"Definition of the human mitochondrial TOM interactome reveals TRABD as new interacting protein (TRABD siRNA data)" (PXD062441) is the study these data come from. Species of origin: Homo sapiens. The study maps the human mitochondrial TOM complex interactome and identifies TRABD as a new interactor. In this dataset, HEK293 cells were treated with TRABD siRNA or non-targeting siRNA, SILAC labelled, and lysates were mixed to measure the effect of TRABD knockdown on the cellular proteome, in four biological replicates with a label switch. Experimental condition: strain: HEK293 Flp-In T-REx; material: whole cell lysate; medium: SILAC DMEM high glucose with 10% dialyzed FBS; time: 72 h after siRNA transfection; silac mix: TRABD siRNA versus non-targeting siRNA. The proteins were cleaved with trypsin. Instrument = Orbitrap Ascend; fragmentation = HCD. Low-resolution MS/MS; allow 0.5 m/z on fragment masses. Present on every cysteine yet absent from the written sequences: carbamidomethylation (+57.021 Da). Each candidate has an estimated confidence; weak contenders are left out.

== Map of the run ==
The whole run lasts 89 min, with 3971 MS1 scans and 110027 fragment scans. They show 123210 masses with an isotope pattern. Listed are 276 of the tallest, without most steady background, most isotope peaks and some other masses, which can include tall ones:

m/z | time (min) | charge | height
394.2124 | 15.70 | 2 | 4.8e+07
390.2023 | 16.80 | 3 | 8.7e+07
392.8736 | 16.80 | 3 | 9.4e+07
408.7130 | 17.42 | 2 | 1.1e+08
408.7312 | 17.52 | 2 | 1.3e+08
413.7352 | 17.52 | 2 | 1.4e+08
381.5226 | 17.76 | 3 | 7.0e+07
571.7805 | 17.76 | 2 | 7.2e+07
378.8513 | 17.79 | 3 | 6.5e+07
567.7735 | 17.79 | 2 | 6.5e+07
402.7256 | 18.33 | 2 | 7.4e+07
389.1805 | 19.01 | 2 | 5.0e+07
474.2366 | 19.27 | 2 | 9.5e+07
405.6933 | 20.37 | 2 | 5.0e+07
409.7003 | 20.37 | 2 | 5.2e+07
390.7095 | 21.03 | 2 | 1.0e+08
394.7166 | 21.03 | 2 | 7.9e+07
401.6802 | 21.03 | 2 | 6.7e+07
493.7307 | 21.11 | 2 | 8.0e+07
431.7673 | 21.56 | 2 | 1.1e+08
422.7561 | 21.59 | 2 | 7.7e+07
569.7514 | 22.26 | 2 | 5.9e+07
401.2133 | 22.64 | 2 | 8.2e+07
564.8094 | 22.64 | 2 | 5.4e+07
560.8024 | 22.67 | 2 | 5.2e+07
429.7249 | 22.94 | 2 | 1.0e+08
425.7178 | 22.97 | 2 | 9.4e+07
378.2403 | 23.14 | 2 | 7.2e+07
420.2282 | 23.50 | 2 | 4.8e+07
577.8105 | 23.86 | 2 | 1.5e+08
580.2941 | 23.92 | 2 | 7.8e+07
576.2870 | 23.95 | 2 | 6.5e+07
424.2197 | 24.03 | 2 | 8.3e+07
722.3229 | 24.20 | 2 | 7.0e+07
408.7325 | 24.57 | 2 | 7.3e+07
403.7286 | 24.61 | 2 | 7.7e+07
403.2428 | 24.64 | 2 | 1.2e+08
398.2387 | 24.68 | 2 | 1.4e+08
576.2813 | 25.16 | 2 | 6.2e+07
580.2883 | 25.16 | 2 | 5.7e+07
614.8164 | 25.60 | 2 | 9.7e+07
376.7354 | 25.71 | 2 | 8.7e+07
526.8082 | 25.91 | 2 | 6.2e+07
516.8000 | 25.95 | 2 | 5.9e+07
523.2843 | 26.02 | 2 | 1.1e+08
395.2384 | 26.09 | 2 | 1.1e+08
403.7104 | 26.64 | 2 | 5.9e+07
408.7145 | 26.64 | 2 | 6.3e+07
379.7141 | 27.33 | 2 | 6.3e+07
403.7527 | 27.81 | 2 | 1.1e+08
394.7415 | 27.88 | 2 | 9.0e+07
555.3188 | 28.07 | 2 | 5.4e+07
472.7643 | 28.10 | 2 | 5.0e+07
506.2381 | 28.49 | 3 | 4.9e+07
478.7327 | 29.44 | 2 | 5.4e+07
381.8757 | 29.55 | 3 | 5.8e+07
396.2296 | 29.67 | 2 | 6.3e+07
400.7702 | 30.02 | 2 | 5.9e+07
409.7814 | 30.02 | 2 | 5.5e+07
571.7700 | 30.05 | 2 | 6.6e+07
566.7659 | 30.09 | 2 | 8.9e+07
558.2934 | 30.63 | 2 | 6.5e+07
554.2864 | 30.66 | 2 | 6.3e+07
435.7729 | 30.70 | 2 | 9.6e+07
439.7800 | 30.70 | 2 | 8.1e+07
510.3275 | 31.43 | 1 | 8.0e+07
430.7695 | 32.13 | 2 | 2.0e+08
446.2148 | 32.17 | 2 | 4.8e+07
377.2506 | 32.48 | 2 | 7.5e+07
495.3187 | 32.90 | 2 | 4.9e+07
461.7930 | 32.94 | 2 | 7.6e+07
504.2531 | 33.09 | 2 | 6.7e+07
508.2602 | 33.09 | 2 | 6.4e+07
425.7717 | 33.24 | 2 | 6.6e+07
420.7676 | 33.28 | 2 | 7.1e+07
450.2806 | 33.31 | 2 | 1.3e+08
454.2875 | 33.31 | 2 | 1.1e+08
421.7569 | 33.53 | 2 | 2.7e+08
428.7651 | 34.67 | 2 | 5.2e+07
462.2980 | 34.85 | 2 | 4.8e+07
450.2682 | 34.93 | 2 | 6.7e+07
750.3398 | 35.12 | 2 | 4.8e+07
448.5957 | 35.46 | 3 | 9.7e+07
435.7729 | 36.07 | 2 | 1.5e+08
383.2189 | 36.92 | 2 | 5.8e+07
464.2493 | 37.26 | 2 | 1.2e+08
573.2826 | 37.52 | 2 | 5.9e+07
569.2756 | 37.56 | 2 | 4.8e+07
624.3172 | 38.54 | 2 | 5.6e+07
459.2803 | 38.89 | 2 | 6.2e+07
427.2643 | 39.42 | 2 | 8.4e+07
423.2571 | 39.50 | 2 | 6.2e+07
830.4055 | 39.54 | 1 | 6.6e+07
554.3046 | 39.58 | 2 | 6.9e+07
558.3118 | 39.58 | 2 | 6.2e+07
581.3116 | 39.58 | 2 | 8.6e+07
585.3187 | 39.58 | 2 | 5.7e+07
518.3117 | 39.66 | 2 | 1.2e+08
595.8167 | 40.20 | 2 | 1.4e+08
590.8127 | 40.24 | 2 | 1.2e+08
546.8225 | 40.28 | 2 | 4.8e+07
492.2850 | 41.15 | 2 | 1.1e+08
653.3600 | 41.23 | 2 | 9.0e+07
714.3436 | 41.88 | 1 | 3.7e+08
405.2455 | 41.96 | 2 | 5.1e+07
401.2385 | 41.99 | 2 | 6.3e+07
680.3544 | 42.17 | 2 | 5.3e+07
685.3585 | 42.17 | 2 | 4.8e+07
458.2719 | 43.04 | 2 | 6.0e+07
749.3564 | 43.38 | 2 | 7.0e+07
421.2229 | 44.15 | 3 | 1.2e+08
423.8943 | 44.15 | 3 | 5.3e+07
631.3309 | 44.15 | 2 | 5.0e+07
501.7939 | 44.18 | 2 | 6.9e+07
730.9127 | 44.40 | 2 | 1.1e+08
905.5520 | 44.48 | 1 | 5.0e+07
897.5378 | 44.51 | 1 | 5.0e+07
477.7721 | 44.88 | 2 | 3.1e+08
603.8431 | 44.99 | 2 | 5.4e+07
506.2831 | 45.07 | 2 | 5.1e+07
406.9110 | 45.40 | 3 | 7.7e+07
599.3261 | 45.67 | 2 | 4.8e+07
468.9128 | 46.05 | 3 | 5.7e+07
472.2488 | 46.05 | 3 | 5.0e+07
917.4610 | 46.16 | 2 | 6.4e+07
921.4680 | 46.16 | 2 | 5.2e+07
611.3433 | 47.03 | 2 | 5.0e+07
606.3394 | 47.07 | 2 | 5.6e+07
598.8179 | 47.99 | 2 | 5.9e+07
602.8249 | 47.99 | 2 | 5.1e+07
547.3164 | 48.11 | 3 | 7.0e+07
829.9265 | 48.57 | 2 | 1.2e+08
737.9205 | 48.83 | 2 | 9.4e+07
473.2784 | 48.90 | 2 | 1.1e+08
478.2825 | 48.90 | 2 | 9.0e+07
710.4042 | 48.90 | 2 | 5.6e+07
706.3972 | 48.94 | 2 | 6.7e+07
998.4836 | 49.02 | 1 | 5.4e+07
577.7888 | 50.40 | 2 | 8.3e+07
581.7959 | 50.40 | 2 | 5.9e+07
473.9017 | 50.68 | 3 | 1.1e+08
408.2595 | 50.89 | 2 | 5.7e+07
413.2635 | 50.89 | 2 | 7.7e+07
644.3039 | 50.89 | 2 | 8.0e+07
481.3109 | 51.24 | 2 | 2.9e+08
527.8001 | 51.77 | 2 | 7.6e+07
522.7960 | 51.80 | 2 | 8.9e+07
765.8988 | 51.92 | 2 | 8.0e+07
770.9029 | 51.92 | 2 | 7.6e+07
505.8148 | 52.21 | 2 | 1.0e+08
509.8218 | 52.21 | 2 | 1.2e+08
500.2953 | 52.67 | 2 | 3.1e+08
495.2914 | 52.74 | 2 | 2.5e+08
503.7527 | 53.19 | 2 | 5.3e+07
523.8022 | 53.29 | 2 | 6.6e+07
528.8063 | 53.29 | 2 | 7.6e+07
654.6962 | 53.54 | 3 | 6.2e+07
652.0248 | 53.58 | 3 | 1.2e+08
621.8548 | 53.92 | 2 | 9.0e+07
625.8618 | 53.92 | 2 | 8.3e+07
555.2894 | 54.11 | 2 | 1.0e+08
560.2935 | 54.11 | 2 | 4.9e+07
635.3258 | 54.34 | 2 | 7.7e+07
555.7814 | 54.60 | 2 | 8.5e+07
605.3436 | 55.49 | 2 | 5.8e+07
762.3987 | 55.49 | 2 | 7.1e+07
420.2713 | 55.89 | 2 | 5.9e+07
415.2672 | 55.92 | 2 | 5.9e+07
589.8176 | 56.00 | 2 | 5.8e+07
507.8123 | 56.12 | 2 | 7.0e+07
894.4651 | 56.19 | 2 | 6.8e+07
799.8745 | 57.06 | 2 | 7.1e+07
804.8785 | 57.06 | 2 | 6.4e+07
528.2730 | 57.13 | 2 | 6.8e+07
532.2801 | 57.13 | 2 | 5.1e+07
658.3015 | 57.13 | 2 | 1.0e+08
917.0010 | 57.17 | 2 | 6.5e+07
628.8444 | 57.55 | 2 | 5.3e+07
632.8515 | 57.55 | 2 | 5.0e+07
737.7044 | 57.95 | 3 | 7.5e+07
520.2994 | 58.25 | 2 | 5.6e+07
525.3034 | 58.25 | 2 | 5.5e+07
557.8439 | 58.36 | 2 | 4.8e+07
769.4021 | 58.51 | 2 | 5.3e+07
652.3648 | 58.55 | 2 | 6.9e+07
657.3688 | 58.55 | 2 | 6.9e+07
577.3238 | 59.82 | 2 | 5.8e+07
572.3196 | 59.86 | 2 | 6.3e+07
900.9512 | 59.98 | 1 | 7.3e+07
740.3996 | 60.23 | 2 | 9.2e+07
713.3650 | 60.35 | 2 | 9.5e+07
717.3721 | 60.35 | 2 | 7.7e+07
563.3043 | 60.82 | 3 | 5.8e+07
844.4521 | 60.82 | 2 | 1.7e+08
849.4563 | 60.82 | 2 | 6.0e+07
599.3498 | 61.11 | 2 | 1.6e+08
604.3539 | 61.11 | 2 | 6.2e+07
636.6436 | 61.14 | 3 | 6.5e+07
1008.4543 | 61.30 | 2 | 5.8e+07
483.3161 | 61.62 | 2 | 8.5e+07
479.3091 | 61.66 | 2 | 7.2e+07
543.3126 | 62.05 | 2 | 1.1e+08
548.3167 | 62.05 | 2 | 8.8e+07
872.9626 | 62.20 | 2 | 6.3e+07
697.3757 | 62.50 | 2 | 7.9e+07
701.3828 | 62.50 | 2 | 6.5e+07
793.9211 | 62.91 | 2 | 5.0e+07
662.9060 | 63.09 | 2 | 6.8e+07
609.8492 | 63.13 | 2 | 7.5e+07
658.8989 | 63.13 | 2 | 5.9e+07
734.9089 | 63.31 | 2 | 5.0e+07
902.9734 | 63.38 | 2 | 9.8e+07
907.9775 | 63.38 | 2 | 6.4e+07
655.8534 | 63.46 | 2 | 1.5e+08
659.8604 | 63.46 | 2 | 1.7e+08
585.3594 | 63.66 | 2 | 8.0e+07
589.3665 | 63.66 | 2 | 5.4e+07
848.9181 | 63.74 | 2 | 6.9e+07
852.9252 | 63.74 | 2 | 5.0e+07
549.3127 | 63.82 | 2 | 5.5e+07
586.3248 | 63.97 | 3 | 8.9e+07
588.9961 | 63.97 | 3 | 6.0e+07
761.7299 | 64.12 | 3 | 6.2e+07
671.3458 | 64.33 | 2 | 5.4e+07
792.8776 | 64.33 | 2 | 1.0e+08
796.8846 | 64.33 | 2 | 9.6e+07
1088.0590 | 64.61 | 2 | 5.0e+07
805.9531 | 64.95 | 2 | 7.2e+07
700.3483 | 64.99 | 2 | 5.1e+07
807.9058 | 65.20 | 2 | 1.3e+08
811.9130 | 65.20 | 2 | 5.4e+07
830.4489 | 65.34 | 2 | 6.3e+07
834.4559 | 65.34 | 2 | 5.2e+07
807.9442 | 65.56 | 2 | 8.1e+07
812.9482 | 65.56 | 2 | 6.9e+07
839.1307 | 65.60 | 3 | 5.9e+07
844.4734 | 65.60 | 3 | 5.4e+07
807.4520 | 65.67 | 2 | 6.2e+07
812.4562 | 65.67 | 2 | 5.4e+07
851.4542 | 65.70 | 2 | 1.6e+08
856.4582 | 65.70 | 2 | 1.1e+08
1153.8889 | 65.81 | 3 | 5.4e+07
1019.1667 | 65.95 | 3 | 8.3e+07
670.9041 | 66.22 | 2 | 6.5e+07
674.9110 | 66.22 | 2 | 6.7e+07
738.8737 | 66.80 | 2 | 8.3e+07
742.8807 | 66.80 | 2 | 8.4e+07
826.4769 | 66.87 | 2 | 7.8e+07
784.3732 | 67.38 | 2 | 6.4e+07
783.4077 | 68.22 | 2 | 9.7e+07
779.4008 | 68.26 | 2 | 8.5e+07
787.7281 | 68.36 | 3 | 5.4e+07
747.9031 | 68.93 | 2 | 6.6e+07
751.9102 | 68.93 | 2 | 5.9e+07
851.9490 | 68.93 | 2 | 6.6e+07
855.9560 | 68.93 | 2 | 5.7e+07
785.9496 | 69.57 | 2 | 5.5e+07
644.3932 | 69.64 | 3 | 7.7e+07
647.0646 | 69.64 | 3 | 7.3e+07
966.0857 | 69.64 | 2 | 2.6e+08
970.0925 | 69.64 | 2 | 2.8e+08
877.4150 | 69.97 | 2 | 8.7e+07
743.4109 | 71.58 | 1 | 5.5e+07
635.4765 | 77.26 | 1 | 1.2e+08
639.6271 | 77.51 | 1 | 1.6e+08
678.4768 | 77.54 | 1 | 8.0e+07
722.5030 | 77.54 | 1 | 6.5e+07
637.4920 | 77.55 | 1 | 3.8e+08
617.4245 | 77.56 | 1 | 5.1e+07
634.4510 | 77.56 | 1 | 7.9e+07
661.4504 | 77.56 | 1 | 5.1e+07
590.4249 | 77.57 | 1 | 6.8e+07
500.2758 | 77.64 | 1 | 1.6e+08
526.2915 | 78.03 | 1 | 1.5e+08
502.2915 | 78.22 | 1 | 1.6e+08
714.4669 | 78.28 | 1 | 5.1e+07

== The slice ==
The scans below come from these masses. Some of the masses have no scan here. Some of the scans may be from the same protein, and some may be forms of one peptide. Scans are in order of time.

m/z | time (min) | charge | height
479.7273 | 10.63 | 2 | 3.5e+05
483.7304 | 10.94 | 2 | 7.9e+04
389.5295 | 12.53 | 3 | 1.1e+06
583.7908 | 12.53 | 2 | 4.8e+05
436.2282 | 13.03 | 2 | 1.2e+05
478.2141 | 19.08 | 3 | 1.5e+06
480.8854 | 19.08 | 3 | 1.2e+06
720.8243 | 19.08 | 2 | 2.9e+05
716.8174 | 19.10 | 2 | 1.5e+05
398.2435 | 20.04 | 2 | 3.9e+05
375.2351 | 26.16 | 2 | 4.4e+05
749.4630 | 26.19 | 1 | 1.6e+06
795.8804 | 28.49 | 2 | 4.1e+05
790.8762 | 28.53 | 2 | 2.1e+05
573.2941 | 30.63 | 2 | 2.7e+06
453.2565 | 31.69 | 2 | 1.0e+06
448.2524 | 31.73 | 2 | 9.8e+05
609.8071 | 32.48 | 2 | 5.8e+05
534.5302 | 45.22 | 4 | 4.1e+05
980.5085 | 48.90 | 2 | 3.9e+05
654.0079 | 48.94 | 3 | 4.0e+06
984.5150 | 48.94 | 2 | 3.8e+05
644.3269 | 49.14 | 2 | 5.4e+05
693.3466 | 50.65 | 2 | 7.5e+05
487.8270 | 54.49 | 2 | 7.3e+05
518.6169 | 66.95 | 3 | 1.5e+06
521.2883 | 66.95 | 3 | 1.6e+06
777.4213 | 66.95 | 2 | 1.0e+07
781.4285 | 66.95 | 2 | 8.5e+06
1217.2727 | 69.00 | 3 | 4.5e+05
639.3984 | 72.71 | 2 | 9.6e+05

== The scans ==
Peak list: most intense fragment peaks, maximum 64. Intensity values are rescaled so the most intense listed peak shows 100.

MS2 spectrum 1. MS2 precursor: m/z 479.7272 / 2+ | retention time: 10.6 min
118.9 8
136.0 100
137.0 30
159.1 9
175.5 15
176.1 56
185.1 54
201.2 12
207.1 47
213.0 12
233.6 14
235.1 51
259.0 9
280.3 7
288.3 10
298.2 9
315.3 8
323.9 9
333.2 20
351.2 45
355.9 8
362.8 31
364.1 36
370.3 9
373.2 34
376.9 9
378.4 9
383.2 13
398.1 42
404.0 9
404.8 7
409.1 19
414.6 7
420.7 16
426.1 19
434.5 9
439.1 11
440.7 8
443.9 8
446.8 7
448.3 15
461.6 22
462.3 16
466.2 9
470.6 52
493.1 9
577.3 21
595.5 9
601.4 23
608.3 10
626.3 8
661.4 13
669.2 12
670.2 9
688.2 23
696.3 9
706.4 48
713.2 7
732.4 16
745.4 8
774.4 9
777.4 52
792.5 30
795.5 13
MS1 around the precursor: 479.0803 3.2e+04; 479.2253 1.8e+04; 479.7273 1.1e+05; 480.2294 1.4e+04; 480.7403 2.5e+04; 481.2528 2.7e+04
Annotated peaks:
y1: 185.1
y2: 351.2
y3: 466.2
y4^2+: 298.2
y5^2+: 362.8
y6: 795.5
y6^2+: 398.1
b2: 235.1
b3: 364.1
b4: 493.1
b5: 608.3
b6: 774.4
y2-18: 333.2
y3-18: 448.3
y4-18: 577.3
a2: 207.1
prec-18^2+: 470.6
Proposed sequence: YAEEDR[Label:13C(6)15N(4)]R[Label:13C(6)15N(4)]
Confidence: 99%

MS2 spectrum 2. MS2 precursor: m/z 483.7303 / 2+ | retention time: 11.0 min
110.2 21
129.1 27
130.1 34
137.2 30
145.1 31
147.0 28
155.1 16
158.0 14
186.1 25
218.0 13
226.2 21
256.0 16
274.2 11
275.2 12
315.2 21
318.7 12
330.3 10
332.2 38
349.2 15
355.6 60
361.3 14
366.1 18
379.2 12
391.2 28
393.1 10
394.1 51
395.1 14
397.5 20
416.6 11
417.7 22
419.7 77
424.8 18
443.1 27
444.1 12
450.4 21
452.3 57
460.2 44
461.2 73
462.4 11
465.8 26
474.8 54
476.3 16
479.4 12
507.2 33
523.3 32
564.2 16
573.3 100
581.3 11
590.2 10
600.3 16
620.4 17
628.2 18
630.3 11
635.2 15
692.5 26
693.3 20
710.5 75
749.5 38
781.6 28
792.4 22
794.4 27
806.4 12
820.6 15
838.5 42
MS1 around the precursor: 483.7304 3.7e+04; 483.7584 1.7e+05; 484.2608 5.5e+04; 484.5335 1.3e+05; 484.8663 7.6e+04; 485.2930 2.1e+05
Annotated peaks:
y1: 155.1
y2: 226.2
y4: 476.3
y6: 620.4
y7: 749.5
y8: 806.4
b2: 218.0
b6: 628.2
y1-18: 137.2
b8-18: 794.4
prec-18^2+: 474.8
imm(H): 110.2
Proposed sequence: CGESGHLAK[Label:13C(6)15N(2)]
Confidence: 85%
Not ruled out: another sequence or form (15%)

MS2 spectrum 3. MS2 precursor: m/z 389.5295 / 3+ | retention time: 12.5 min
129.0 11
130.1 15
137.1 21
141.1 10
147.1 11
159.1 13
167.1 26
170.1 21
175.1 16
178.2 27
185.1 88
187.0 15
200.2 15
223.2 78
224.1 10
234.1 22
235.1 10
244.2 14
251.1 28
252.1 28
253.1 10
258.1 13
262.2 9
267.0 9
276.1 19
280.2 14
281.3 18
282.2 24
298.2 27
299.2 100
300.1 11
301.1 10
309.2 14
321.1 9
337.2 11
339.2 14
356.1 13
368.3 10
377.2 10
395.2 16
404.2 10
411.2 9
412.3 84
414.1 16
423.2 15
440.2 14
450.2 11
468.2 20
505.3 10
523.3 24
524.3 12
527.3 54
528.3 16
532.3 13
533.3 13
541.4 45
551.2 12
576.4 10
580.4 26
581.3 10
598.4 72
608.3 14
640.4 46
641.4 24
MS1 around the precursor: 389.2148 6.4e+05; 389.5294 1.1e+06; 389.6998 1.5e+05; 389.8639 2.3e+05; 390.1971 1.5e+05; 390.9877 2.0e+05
Annotated peaks:
y1: 185.1
y2: 298.2
y3: 412.3
y4: 541.4
y5: 598.4
b3: 339.2
b4: 468.2
y1-18: 167.1
y2-18: 280.2
y3-17: 395.2
y4-18: 523.3
b2-18: 234.1
b3-18: 321.1
b4-18: 450.2
Proposed sequence: K[Label:13C(6)15N(2)]DSETGENIR[Label:13C(6)15N(4)]
Confidence: 99%

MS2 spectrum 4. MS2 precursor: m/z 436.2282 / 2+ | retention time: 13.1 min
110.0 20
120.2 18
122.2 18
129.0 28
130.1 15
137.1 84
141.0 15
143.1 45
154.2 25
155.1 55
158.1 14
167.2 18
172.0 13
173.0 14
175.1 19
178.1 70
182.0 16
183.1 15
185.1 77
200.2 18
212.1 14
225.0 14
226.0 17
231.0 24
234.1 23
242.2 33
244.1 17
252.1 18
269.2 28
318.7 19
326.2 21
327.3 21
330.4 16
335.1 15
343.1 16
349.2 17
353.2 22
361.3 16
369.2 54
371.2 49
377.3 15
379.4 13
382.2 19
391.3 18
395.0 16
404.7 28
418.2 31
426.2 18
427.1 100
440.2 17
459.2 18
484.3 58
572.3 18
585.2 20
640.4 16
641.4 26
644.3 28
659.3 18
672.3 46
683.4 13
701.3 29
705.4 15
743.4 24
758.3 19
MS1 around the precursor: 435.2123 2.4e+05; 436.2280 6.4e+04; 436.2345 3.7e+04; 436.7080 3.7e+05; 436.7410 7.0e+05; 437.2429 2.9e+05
Annotated peaks:
y1: 185.1
y2: 242.2
y3: 371.2
y4: 484.3
y5: 585.2
y6: 672.3
y7: 743.4
b2: 200.2
y1-18: 167.2
y3-18: 353.2
b2-18: 182.0
b3-18: 269.2
prec-18^2+: 427.1
Proposed sequence: QASTLEGR[Label:13C(6)15N(4)]
Confidence: 99%

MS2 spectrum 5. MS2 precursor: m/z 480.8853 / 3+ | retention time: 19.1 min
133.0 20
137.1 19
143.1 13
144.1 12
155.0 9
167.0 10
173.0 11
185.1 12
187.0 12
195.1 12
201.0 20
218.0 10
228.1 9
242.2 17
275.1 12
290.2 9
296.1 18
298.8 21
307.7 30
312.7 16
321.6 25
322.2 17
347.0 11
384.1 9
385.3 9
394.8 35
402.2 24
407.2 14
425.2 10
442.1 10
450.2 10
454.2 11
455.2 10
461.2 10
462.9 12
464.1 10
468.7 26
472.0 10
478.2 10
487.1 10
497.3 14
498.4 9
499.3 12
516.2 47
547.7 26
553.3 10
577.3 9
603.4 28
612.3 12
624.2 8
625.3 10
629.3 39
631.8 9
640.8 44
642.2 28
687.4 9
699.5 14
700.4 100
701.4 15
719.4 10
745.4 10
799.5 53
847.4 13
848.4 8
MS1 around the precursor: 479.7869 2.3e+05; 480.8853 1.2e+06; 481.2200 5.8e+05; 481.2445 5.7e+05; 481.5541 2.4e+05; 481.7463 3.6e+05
Annotated peaks:
y1: 155.0
y2: 242.2
y3: 402.2
y4: 516.2
y5: 629.3
y6: 700.4
y7: 799.5
y8^2+: 468.7
y9^2+: 497.3
y12^2+: 640.8
b2: 218.0
b6: 642.2
b6^2+: 321.6
y1-18: 137.1
b5-18: 487.1
b6-18: 624.2
y11^2+ or y5-17: 612.3
y6 M+1: 701.4
Proposed sequence: CGETGHVAINCSK[Label:13C(6)15N(2)]
Confidence: 99%

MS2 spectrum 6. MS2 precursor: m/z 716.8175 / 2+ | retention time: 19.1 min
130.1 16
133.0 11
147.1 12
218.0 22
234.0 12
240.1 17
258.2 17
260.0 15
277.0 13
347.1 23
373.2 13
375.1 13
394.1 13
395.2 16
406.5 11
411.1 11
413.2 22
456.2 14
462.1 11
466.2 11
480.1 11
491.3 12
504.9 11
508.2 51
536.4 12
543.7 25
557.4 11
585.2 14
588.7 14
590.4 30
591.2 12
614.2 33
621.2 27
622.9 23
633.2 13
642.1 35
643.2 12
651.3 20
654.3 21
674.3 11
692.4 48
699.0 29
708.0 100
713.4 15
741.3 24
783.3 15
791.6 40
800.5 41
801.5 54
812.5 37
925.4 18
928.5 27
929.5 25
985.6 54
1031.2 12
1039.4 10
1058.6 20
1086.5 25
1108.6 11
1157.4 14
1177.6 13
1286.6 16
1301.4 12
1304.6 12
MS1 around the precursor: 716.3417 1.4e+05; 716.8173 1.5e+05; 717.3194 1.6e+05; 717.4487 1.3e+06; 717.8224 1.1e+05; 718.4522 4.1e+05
Compared with scan 5, the neutral mass is about 8.01 Da lighter. Recurring here: scan 5's b2 and b6. Moved by the same mass: scan 5's y1 to 147.1, y3 to 394.1, y4 to 508.2, y5 to 621.2, y6 to 692.4.
Annotated peaks:
y1: 147.1
y3: 394.1
y4: 508.2
y5: 621.2
y6: 692.4
y7: 791.6
y8: 928.5
y9: 985.6
y10: 1086.5
b2: 218.0
b3: 347.1
b6: 642.1
b7: 741.3
b8: 812.5
b9: 925.4
b10: 1039.4
b12: 1286.6
y1-17: 130.1
y6-18: 674.3
a1: 133.0
prec-18^2+: 708.0
b6 M+1: 643.2
Proposed sequence: CGETGHVAINCSK
Confidence: 99%

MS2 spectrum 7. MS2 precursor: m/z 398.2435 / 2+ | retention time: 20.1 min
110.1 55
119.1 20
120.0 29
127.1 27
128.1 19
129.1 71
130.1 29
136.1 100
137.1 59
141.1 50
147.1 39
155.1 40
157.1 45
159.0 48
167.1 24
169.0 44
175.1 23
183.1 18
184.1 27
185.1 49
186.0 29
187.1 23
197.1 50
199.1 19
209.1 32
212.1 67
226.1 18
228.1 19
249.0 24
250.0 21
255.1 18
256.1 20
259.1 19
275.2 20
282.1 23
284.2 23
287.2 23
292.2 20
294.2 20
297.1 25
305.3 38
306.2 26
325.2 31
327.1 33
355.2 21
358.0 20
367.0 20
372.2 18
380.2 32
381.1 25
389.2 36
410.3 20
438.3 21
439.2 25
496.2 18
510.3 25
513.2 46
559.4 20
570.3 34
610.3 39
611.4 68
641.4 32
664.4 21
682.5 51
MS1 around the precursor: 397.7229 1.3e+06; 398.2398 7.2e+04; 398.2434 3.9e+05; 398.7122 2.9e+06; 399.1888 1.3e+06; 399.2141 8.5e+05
Annotated peaks:
y1: 155.1
y2: 212.1
y3: 325.2
y4: 439.2
y5: 510.3
y6: 611.4
y7: 682.5
b2: 185.1
b7: 641.4
y7-18: 664.4
b2-18: 167.1
a2: 157.1
prec-18^2+: 389.2
Proposed sequence: IATANLGK[Label:13C(6)15N(2)]
Confidence: 99%

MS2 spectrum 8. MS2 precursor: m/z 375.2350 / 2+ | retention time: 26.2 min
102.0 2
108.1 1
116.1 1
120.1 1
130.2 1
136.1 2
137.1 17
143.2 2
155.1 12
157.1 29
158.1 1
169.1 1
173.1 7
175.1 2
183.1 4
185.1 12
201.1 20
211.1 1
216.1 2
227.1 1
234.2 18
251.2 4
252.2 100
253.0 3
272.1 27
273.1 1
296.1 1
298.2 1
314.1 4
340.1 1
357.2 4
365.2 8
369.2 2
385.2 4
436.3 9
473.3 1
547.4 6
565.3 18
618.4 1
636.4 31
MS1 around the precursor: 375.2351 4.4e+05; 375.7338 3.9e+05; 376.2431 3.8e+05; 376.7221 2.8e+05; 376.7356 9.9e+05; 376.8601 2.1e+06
Annotated peaks:
y1: 155.1
y2: 252.2
y3: 365.2
y4: 436.3
y5: 565.3
y6: 636.4
b2: 185.1
b3: 314.1
b4: 385.2
y1-18: 137.1
y2-18: 234.2
y5-18: 547.4
a2: 157.1
a4: 357.2
Proposed sequence: LAEALPK[Label:13C(6)15N(2)]
Confidence: 99%

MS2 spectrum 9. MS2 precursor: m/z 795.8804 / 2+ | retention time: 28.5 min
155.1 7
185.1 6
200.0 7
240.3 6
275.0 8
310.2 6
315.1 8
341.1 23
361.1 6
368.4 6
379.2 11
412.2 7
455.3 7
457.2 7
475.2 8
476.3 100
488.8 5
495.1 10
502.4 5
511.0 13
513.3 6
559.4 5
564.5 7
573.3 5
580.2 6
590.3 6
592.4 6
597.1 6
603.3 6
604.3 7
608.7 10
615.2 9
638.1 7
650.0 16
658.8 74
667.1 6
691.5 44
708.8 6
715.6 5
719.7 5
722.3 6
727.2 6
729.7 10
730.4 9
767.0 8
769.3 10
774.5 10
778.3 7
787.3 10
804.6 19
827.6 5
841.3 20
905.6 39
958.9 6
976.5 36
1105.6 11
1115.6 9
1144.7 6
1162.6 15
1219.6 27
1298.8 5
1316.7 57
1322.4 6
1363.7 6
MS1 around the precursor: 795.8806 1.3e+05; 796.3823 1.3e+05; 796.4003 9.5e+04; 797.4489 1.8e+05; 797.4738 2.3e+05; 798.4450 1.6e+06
Annotated peaks:
y1: 185.1
y3: 379.2
y4: 476.3
y5: 604.3
y6: 691.5
y7: 804.6
y8: 905.6
y9: 976.5
y9^2+: 488.8
y10: 1105.6
y11: 1162.6
y12: 1219.6
y13: 1316.7
y13^2+: 658.8
b3: 275.0
b7: 615.2
b12: 1115.6
y3-18: 361.1
y11-18: 1144.7
y13-18: 1298.8
y13-18^2+: 650.0
b9-18: 769.3
Proposed sequence: GGCPGGEATLSQPPPR[Label:13C(6)15N(4)]
Confidence: 99%

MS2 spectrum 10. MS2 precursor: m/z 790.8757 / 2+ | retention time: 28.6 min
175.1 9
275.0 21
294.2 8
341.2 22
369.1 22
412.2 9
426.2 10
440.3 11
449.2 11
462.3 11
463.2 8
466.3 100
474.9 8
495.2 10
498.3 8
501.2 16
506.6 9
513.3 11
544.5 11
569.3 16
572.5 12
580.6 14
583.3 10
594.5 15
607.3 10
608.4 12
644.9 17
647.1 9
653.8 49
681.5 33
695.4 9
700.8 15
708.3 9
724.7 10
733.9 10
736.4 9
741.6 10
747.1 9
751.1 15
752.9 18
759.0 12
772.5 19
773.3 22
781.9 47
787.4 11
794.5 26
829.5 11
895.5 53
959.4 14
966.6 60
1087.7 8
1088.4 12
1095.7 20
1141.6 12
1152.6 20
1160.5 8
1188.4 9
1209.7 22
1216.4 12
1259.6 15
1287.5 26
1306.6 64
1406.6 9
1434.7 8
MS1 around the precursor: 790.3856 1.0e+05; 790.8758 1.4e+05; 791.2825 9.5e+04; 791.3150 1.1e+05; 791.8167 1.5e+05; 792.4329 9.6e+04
Against scan 9, the neutral mass is about 10.01 Da lighter. The peaks in common include that scan's b3. Shifted by that mass: that scan's y1 to 175.1, y3 to 369.1, y4 to 466.3, y5 to 594.5, y6 to 681.5.
Annotated peaks:
y1: 175.1
y3: 369.1
y4: 466.3
y5: 594.5
y6: 681.5
y7: 794.5
y8: 895.5
y9: 966.6
y10: 1095.7
y11: 1152.6
y12: 1209.7
y13: 1306.6
y13^2+: 653.8
y14^2+: 733.9
b3: 275.0
b9: 787.4
b15: 1406.6
y4-17: 449.2
prec-18^2+: 781.9
Proposed sequence: GGCPGGEATLSQPPPR
Confidence: 99%

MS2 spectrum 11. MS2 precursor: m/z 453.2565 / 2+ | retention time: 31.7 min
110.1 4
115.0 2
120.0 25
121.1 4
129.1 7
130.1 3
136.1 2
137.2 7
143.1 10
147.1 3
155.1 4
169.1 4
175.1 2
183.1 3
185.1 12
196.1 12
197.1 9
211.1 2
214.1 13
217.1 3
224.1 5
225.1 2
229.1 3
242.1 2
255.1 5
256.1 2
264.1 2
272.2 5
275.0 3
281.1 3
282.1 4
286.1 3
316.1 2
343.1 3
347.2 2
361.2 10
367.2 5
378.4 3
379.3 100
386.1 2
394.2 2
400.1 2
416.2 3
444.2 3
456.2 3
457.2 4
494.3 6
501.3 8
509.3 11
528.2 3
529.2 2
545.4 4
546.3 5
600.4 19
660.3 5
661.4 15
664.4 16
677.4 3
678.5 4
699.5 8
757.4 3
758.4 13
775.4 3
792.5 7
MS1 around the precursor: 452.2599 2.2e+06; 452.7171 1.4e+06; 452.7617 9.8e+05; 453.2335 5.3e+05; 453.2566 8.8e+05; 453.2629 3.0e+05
Annotated peaks:
y1: 185.1
y3: 379.3
y4: 494.3
y6: 664.4
b2: 242.1
y3-18: 361.2
b2-18: 224.1
b3-18: 281.1
b4-18: 394.2
b5-18: 509.3
a2: 214.1
Proposed sequence: QIGIDPPR[Label:13C(6)15N(4)]
Confidence: 99%

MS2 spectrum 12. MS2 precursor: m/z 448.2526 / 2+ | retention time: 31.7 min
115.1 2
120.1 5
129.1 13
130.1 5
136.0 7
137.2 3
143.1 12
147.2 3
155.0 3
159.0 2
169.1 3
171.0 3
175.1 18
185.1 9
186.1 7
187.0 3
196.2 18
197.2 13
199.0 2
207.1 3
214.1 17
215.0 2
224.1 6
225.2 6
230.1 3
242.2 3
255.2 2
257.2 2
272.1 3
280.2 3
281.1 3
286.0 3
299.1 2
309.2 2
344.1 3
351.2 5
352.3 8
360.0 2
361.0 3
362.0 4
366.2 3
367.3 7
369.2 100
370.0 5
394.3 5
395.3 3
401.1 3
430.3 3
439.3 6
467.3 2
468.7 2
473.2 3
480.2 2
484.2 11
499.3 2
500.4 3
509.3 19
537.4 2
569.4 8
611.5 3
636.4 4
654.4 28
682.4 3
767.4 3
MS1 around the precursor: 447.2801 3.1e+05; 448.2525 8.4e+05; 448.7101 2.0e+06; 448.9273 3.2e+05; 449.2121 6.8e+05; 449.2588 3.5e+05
Against scan 11, the neutral mass is about 10.01 Da lighter. Shared peaks include that scan's b2. Shifted by that mass: that scan's y1 to 175.1, y3 to 369.2, y4 to 484.2, y6 to 654.4.
Annotated peaks:
y1: 175.1
y2: 272.1
y3: 369.2
y4: 484.2
y6: 654.4
y7: 767.4
b2: 242.2
y2-17: 255.2
y3-18: 351.2
y4-17: 467.3
y6-18: 636.4
b2-18: 224.1
b3-18: 281.1
b4-18: 394.3
b5-18: 509.3
a2: 214.1
y3 M+1: 370.0
Proposed sequence: QIGIDPPR
Confidence: 99%

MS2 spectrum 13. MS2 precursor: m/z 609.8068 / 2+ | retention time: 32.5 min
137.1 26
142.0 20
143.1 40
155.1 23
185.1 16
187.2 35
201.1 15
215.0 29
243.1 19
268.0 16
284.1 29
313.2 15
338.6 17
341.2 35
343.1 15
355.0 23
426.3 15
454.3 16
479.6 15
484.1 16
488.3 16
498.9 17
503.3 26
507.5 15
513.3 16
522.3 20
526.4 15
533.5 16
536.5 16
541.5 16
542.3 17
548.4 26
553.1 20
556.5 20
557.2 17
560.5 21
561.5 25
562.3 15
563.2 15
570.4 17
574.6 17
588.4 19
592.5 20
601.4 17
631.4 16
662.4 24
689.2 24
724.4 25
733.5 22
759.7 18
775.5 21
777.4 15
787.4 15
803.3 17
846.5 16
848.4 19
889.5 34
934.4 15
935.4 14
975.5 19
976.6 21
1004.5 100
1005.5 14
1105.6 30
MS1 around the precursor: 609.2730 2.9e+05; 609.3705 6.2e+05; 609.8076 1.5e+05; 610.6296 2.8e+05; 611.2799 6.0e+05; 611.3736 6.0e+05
Annotated peaks:
y1: 155.1
y3: 341.2
y4: 488.3
y7: 775.5
y8: 889.5
y9: 1004.5
y10: 1105.6
b2: 215.0
b4-18: 426.3
a2: 187.2
y9 M+1: 1005.5
Proposed sequence: LTDNGTEFSVK[Label:13C(6)15N(2)]
Confidence: 99%

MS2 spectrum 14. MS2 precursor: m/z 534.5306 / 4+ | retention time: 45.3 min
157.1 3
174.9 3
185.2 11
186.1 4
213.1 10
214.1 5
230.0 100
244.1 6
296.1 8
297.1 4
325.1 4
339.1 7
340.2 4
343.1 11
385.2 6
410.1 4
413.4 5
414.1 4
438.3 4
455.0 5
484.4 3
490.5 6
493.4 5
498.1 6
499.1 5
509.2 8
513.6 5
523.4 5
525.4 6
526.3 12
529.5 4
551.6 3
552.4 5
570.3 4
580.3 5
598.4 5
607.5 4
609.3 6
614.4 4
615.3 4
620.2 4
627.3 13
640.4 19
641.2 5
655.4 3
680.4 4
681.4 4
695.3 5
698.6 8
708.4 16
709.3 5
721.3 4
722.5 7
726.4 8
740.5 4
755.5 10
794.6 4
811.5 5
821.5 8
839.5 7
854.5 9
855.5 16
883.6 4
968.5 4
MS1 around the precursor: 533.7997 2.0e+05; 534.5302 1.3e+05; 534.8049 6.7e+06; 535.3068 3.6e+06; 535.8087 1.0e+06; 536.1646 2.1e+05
Annotated peaks: -
Proposed sequence: unidentified

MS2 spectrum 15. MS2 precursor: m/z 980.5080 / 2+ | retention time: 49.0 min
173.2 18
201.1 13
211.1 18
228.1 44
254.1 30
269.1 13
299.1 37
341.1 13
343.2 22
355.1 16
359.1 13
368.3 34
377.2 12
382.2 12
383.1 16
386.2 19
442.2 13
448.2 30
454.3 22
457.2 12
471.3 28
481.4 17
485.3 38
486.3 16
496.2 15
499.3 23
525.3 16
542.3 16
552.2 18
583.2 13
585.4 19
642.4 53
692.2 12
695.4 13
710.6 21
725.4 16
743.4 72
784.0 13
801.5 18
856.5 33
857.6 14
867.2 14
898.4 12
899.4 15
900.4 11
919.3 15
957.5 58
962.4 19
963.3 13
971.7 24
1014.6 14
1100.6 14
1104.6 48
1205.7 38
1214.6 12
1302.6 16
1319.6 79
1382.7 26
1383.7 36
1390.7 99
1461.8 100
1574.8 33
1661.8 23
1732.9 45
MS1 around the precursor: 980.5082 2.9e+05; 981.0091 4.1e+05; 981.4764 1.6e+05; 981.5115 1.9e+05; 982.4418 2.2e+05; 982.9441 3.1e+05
Annotated peaks:
y3: 377.2
y4: 448.2
y5: 585.4
y6: 642.4
y7: 743.4
y9: 957.5
y10: 1104.6
y11: 1205.7
y12: 1319.6
y13: 1390.7
y14: 1461.8
y15: 1574.8
y16: 1661.8
y17: 1732.9
y17^2+: 867.2
b2: 228.1
b3: 299.1
b4: 386.2
b5: 499.3
y3-18: 359.1
y7-18: 725.4
y12-17: 1302.6
b2-17: 211.1
b4-18: 368.3
b5-18: 481.4
b6-18: 552.2
a5: 471.3
a6: 542.3
y8 or b9: 856.5
prec-18^2+: 971.7
Proposed sequence: VQASLAANTFTITGHAETK
Confidence: 99%

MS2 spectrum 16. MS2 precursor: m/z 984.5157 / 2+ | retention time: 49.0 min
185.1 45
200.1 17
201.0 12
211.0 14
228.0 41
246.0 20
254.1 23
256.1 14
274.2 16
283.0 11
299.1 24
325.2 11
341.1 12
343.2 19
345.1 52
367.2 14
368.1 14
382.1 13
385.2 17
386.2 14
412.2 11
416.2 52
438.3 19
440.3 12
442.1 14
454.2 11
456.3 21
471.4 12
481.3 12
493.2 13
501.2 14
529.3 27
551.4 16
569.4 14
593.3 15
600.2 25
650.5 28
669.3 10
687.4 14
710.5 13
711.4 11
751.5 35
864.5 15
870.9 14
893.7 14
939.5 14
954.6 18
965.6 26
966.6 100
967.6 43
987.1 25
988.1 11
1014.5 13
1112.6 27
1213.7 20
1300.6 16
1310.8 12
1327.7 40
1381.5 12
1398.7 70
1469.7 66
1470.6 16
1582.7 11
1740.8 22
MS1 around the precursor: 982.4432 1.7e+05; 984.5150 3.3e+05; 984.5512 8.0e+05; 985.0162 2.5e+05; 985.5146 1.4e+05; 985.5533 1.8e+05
Against scan 15, the neutral mass is about 8.02 Da heavier. The peaks in common include that scan's b2, b3 and b4. Moved by the same mass: scan 15's y3 to 385.2, y4 to 456.3, y5 to 593.3, y6 to 650.5, y7 to 751.5.
Annotated peaks:
y2: 256.1
y3: 385.2
y4: 456.3
y5: 593.3
y6: 650.5
y7: 751.5
y8: 864.5
y9: 965.6
y10: 1112.6
y11: 1213.7
y12: 1327.7
y13: 1398.7
y14: 1469.7
y15: 1582.7
y17: 1740.8
y17^2+: 870.9
b2: 228.0
b3: 299.1
b4: 386.2
y3-18: 367.2
y4-18: 438.3
b5-18: 481.3
a2: 200.1
a5: 471.4
y14 M+1: 1470.6
Proposed sequence: VQASLAANTFTITGHAETK[Label:13C(6)15N(2)]
Confidence: 99%

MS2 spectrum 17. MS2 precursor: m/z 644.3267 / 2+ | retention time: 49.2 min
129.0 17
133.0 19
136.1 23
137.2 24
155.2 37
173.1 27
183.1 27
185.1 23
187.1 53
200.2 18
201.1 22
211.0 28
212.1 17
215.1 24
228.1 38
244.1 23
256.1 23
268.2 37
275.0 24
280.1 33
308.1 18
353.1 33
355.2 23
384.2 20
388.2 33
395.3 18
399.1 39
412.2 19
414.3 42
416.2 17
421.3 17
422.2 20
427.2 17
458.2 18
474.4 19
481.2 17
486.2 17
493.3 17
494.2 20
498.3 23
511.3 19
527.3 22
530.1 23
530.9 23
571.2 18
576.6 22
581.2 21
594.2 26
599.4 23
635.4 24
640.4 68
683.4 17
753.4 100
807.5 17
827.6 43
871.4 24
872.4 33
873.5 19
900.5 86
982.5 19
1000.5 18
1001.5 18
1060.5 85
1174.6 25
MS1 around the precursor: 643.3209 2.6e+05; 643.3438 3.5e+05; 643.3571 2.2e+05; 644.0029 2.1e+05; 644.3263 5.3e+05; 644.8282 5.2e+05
Annotated peaks:
y1: 155.2
y2: 268.2
y4: 511.3
y5: 640.4
y6: 753.4
y7: 900.5
y8: 1060.5
y8^2+: 530.9
y9: 1174.6
b2: 228.1
b3: 388.2
y1-18: 137.2
y4-18: 493.3
b2-17: 211.0
a2: 200.2
prec-18^2+: 635.4
Proposed sequence: LNCFLEQDLK[Label:13C(6)15N(2)]
Confidence: 99%

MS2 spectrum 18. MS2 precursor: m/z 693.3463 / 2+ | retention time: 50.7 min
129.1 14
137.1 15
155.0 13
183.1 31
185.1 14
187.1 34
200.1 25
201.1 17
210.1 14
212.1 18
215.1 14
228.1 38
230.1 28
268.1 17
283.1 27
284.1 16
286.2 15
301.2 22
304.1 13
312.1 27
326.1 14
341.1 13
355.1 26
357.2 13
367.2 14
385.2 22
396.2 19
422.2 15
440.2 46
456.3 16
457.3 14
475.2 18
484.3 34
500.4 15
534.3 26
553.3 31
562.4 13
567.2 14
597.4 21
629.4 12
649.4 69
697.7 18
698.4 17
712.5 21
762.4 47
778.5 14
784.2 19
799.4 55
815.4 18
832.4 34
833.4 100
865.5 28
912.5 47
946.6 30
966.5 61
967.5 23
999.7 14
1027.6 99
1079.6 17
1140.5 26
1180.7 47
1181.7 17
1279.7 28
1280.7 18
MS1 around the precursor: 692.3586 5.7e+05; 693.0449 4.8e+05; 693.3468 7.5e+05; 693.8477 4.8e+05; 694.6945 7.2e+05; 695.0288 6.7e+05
Annotated peaks:
y1: 155.0
y3: 355.1
y4: 484.3
y5: 597.4
y6: 712.5
y7: 799.4
y8: 912.5
y9: 1027.6
y10: 1140.5
y1-18: 137.1
b3-18: 228.1
b4-18: 341.1
b5-18: 456.3
Proposed sequence: GSTLDLSDLEAEK[Label:13C(6)15N(2)]
Confidence: 99%

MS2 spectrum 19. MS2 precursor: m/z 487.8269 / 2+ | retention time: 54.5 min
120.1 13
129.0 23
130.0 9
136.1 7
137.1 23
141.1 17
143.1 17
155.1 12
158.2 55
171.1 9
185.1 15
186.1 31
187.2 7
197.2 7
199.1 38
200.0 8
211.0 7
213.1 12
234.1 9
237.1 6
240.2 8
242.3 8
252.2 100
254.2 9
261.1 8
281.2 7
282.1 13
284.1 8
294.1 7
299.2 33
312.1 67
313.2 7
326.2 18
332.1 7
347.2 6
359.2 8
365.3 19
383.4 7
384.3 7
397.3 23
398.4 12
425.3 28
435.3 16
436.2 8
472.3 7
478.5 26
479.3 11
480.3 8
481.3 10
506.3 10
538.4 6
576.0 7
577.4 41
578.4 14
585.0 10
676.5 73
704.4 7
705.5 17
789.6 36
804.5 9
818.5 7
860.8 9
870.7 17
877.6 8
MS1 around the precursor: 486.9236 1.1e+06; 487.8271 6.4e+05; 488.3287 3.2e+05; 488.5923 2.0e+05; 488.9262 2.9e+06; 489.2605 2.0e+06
Annotated peaks:
y1: 155.1
y2: 252.2
y3: 365.3
y4: 478.5
y5: 577.4
y6: 676.5
y7: 789.6
b2: 186.1
b3: 299.2
y1-18: 137.1
y2-18: 234.1
y3-18: 347.2
b3-18: 281.2
b3-17: 282.1
b7-18: 705.5
a2: 158.2
y5 M+1: 578.4
Proposed sequence: NAIVVLIPK[Label:13C(6)15N(2)]
Confidence: 99%

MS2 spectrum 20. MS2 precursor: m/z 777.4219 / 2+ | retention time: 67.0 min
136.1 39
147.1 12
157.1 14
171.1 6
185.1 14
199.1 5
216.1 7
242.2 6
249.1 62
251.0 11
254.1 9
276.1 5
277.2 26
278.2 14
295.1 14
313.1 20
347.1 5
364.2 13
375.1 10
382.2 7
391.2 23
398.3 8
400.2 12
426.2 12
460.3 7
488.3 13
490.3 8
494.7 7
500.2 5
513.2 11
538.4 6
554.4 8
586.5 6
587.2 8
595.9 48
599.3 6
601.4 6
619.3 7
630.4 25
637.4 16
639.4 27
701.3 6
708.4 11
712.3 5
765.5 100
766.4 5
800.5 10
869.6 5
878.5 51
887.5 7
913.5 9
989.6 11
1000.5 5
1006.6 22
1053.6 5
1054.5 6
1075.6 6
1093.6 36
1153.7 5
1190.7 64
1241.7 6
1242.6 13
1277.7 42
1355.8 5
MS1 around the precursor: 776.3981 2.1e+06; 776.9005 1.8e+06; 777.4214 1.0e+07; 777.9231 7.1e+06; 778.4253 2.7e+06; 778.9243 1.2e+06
Annotated peaks:
y1: 147.1
y2: 278.2
y3: 391.2
y4: 490.3
y5: 637.4
y6: 708.4
y7: 765.5
y8: 878.5
y9: 1006.6
y10: 1093.6
y11: 1190.7
y11^2+: 595.9
y12: 1277.7
y12^2+: 639.4
b2: 277.2
b3: 364.2
y5-18: 619.3
y9-17: 989.6
y10-18: 1075.6
y10-18^2+: 538.4
y12-18^2+: 630.4
a2: 249.1
imm(Y): 136.1
y7 M+1: 766.4
Proposed sequence: LYSPSQIGAFVLMK
Confidence: 99%

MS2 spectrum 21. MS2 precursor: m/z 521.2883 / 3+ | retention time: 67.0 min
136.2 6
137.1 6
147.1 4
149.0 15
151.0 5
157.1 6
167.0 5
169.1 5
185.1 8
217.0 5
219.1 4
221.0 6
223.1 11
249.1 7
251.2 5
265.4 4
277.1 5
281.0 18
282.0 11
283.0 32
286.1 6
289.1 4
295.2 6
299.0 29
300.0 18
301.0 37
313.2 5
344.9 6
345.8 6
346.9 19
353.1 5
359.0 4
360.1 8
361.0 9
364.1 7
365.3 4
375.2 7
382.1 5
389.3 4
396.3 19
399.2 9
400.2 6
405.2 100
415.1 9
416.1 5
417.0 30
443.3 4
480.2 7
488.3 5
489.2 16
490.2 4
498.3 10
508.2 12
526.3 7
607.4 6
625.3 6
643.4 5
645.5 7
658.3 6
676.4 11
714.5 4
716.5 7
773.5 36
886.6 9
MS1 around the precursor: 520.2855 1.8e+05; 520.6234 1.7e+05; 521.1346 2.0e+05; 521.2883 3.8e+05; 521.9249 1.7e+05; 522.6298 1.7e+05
Against scan 20, this peptide measures about 8.01 Da heavier. Shared peaks include that scan's b2 and b3. Moved by the same mass: that scan's y2 to 286.1, y3 to 399.2, y4 to 498.3, y5 to 645.5, y6 to 716.5.
Annotated peaks:
y2: 286.1
y3: 399.2
y4: 498.3
y5: 645.5
y6: 716.5
y7: 773.5
y8: 886.6
y9^2+: 508.2
y12^2+: 643.4
b2: 277.1
b3: 364.1
b6: 676.4
b4-18: 443.3
a2: 249.1
imm(Y): 136.2
Proposed sequence: LYSPSQIGAFVLMK[Label:13C(6)15N(2)]
Confidence: 99%

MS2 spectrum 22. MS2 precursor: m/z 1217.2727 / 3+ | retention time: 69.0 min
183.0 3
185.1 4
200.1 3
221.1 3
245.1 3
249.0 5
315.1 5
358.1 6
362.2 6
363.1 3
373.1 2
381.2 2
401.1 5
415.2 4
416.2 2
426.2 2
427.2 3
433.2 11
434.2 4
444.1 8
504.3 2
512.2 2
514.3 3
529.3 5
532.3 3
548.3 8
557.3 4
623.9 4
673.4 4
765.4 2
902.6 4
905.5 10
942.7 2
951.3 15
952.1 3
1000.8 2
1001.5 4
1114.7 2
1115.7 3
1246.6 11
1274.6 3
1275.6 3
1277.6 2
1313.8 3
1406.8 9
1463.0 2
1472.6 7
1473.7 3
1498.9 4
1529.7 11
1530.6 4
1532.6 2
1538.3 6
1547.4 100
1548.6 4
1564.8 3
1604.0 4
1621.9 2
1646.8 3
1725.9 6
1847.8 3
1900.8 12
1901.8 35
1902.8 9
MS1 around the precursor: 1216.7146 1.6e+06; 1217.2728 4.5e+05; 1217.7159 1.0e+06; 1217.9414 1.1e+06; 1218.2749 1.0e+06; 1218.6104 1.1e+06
Annotated peaks:
y1: 185.1
y4: 548.3
y7: 905.5
y10: 1246.6
y10^2+: 623.9
y12: 1472.6
y13: 1529.7
y13^2+: 765.4
y23^2+: 1313.8
y25^2+: 1406.8
y27^2+: 1498.9
y28^2+: 1547.4
y29^2+: 1604.0
y31^2+: 1725.9
b2: 200.1
b3: 315.1
b4: 444.1
b5: 557.3
b12: 1277.6
y28-18^2+: 1538.3
b2-17: 183.0
b4-18: 426.2
b4-17: 427.2
a5: 529.3
y12 M+1: 1473.7
y13 M+1: 1530.6
Proposed sequence: AQDEIPALSVSR[Label:13C(6)15N(4)]PQTGLSFLGPEPEDLEDLYSR[Label:13C(6)15N(4)]
Confidence: 99%

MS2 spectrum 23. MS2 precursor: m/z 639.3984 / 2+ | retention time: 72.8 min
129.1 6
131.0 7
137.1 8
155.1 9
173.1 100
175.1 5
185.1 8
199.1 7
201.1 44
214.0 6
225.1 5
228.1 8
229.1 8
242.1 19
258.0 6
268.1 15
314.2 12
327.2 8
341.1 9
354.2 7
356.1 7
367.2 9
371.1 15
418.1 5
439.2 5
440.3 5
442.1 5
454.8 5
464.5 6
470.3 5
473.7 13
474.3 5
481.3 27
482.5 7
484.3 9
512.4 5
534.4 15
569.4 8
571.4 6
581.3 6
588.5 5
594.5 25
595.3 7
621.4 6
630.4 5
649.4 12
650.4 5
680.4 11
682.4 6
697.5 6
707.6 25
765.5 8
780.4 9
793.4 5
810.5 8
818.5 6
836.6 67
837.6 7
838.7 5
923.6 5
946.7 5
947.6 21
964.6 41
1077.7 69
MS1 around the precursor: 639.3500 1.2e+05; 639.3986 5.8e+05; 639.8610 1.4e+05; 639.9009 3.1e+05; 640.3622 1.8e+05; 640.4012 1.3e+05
Annotated peaks:
y1: 155.1
y2: 268.1
y3: 367.2
y4: 481.3
y5: 594.5
y6: 707.6
y6^2+: 354.2
y7: 836.6
y8: 964.6
y9: 1077.7
b2: 201.1
b3: 314.2
b5: 571.4
y1-18: 137.1
y7-18: 818.5
y8-17: 947.6
b7-17: 780.4
a2: 173.1
prec-18^2+: 630.4
y4 M+1: 482.5
y5 M+1: 595.3
y7 M+1: 837.6
Proposed sequence: TVLQELINVLK[Label:13C(6)15N(2)]
Confidence: 99%

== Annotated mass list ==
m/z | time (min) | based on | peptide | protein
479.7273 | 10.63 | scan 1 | YAEEDR[Label:13C(6)15N(4)]R[Label:13C(6)15N(4)] | HSPA9
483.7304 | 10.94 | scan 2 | CGESGHLAK[Label:13C(6)15N(2)] | CNBP
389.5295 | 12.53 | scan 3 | K[Label:13C(6)15N(2)]DSETGENIR[Label:13C(6)15N(4)] | HSPA9
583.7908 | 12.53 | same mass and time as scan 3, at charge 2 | K[Label:13C(6)15N(2)]DSETGENIR[Label:13C(6)15N(4)] | HSPA9
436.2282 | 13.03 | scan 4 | QASTLEGR[Label:13C(6)15N(4)] | DIS3
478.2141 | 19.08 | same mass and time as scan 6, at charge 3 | CGETGHVAINCSK | CNBP
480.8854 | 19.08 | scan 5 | CGETGHVAINCSK[Label:13C(6)15N(2)] | CNBP
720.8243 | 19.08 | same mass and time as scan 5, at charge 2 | CGETGHVAINCSK[Label:13C(6)15N(2)] | CNBP
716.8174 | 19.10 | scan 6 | CGETGHVAINCSK | CNBP
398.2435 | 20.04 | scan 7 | IATANLGK[Label:13C(6)15N(2)] | TMEM214
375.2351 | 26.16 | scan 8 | LAEALPK[Label:13C(6)15N(2)] | BTF3
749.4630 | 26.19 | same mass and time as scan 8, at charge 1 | LAEALPK[Label:13C(6)15N(2)] | BTF3
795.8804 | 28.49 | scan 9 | GGCPGGEATLSQPPPR[Label:13C(6)15N(4)] | BTF3
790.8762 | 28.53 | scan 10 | GGCPGGEATLSQPPPR | BTF3
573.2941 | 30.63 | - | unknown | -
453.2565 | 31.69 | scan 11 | QIGIDPPR[Label:13C(6)15N(4)] | PSMC4
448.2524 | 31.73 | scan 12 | QIGIDPPR | PSMC4
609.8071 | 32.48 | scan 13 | LTDNGTEFSVK[Label:13C(6)15N(2)] | KIF11
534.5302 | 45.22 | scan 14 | unknown | -
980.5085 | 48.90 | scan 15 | VQASLAANTFTITGHAETK | BTF3
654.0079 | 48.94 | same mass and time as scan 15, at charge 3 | VQASLAANTFTITGHAETK | BTF3
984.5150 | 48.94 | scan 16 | VQASLAANTFTITGHAETK[Label:13C(6)15N(2)] | BTF3
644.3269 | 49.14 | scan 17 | LNCFLEQDLK[Label:13C(6)15N(2)] | KIF11
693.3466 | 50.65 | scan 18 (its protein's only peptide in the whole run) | GSTLDLSDLEAEK[Label:13C(6)15N(2)] | SCD (rests on one peptide)
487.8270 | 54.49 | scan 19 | NAIVVLIPK[Label:13C(6)15N(2)] | DIS3
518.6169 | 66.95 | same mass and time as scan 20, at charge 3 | LYSPSQIGAFVLMK | HSPA9
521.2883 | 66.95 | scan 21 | LYSPSQIGAFVLMK[Label:13C(6)15N(2)] | HSPA9
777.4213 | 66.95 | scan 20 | LYSPSQIGAFVLMK | HSPA9
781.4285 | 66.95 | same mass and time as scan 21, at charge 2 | LYSPSQIGAFVLMK[Label:13C(6)15N(2)] | HSPA9
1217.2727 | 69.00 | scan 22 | AQDEIPALSVSR[Label:13C(6)15N(4)]PQTGLSFLGPEPEDLEDLYSR[Label:13C(6)15N(4)] | PSMC4
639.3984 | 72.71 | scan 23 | TVLQELINVLK[Label:13C(6)15N(2)] | KIF11

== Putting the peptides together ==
- Scans 1, 3, 20 and 21: 3 peptides of Stress-70 protein, mitochondrial (HSPA9, P38646). These scans cover residues 160-173, 568-574 and 625-634 of its 679 residues.
- Scans 2, 5 and 6: 2 peptides of CCHC-type zinc finger nucleic acid binding protein (CNBP, P62633). These scans cover residues 57-65 and 140-152 of its 177 residues.
- Scans 4 and 19: 2 peptides of Exosome complex exonuclease RRP44 (DIS3, Q9Y2L1). These scans cover residues 389-396 and 858-866 of its 958 residues.
- Scans 8, 9, 10, 15 and 16: 3 peptides of Transcription factor BTF3 (BTF3, P20290). These scans cover residues 20-35, 123-141 and 165-171 of its 206 residues.
- Scans 11, 12 and 22: 2 peptides of 26S proteasome regulatory subunit 6B (PSMC4, P43686). These scans cover residues 11-43 and 193-200 of its 418 residues.
- Scans 13, 17 and 23: 3 peptides of Kinesin-like protein KIF11 (KIF11, P52732). These scans cover residues 147-157, 619-629 and 909-918 of its 1056 residues.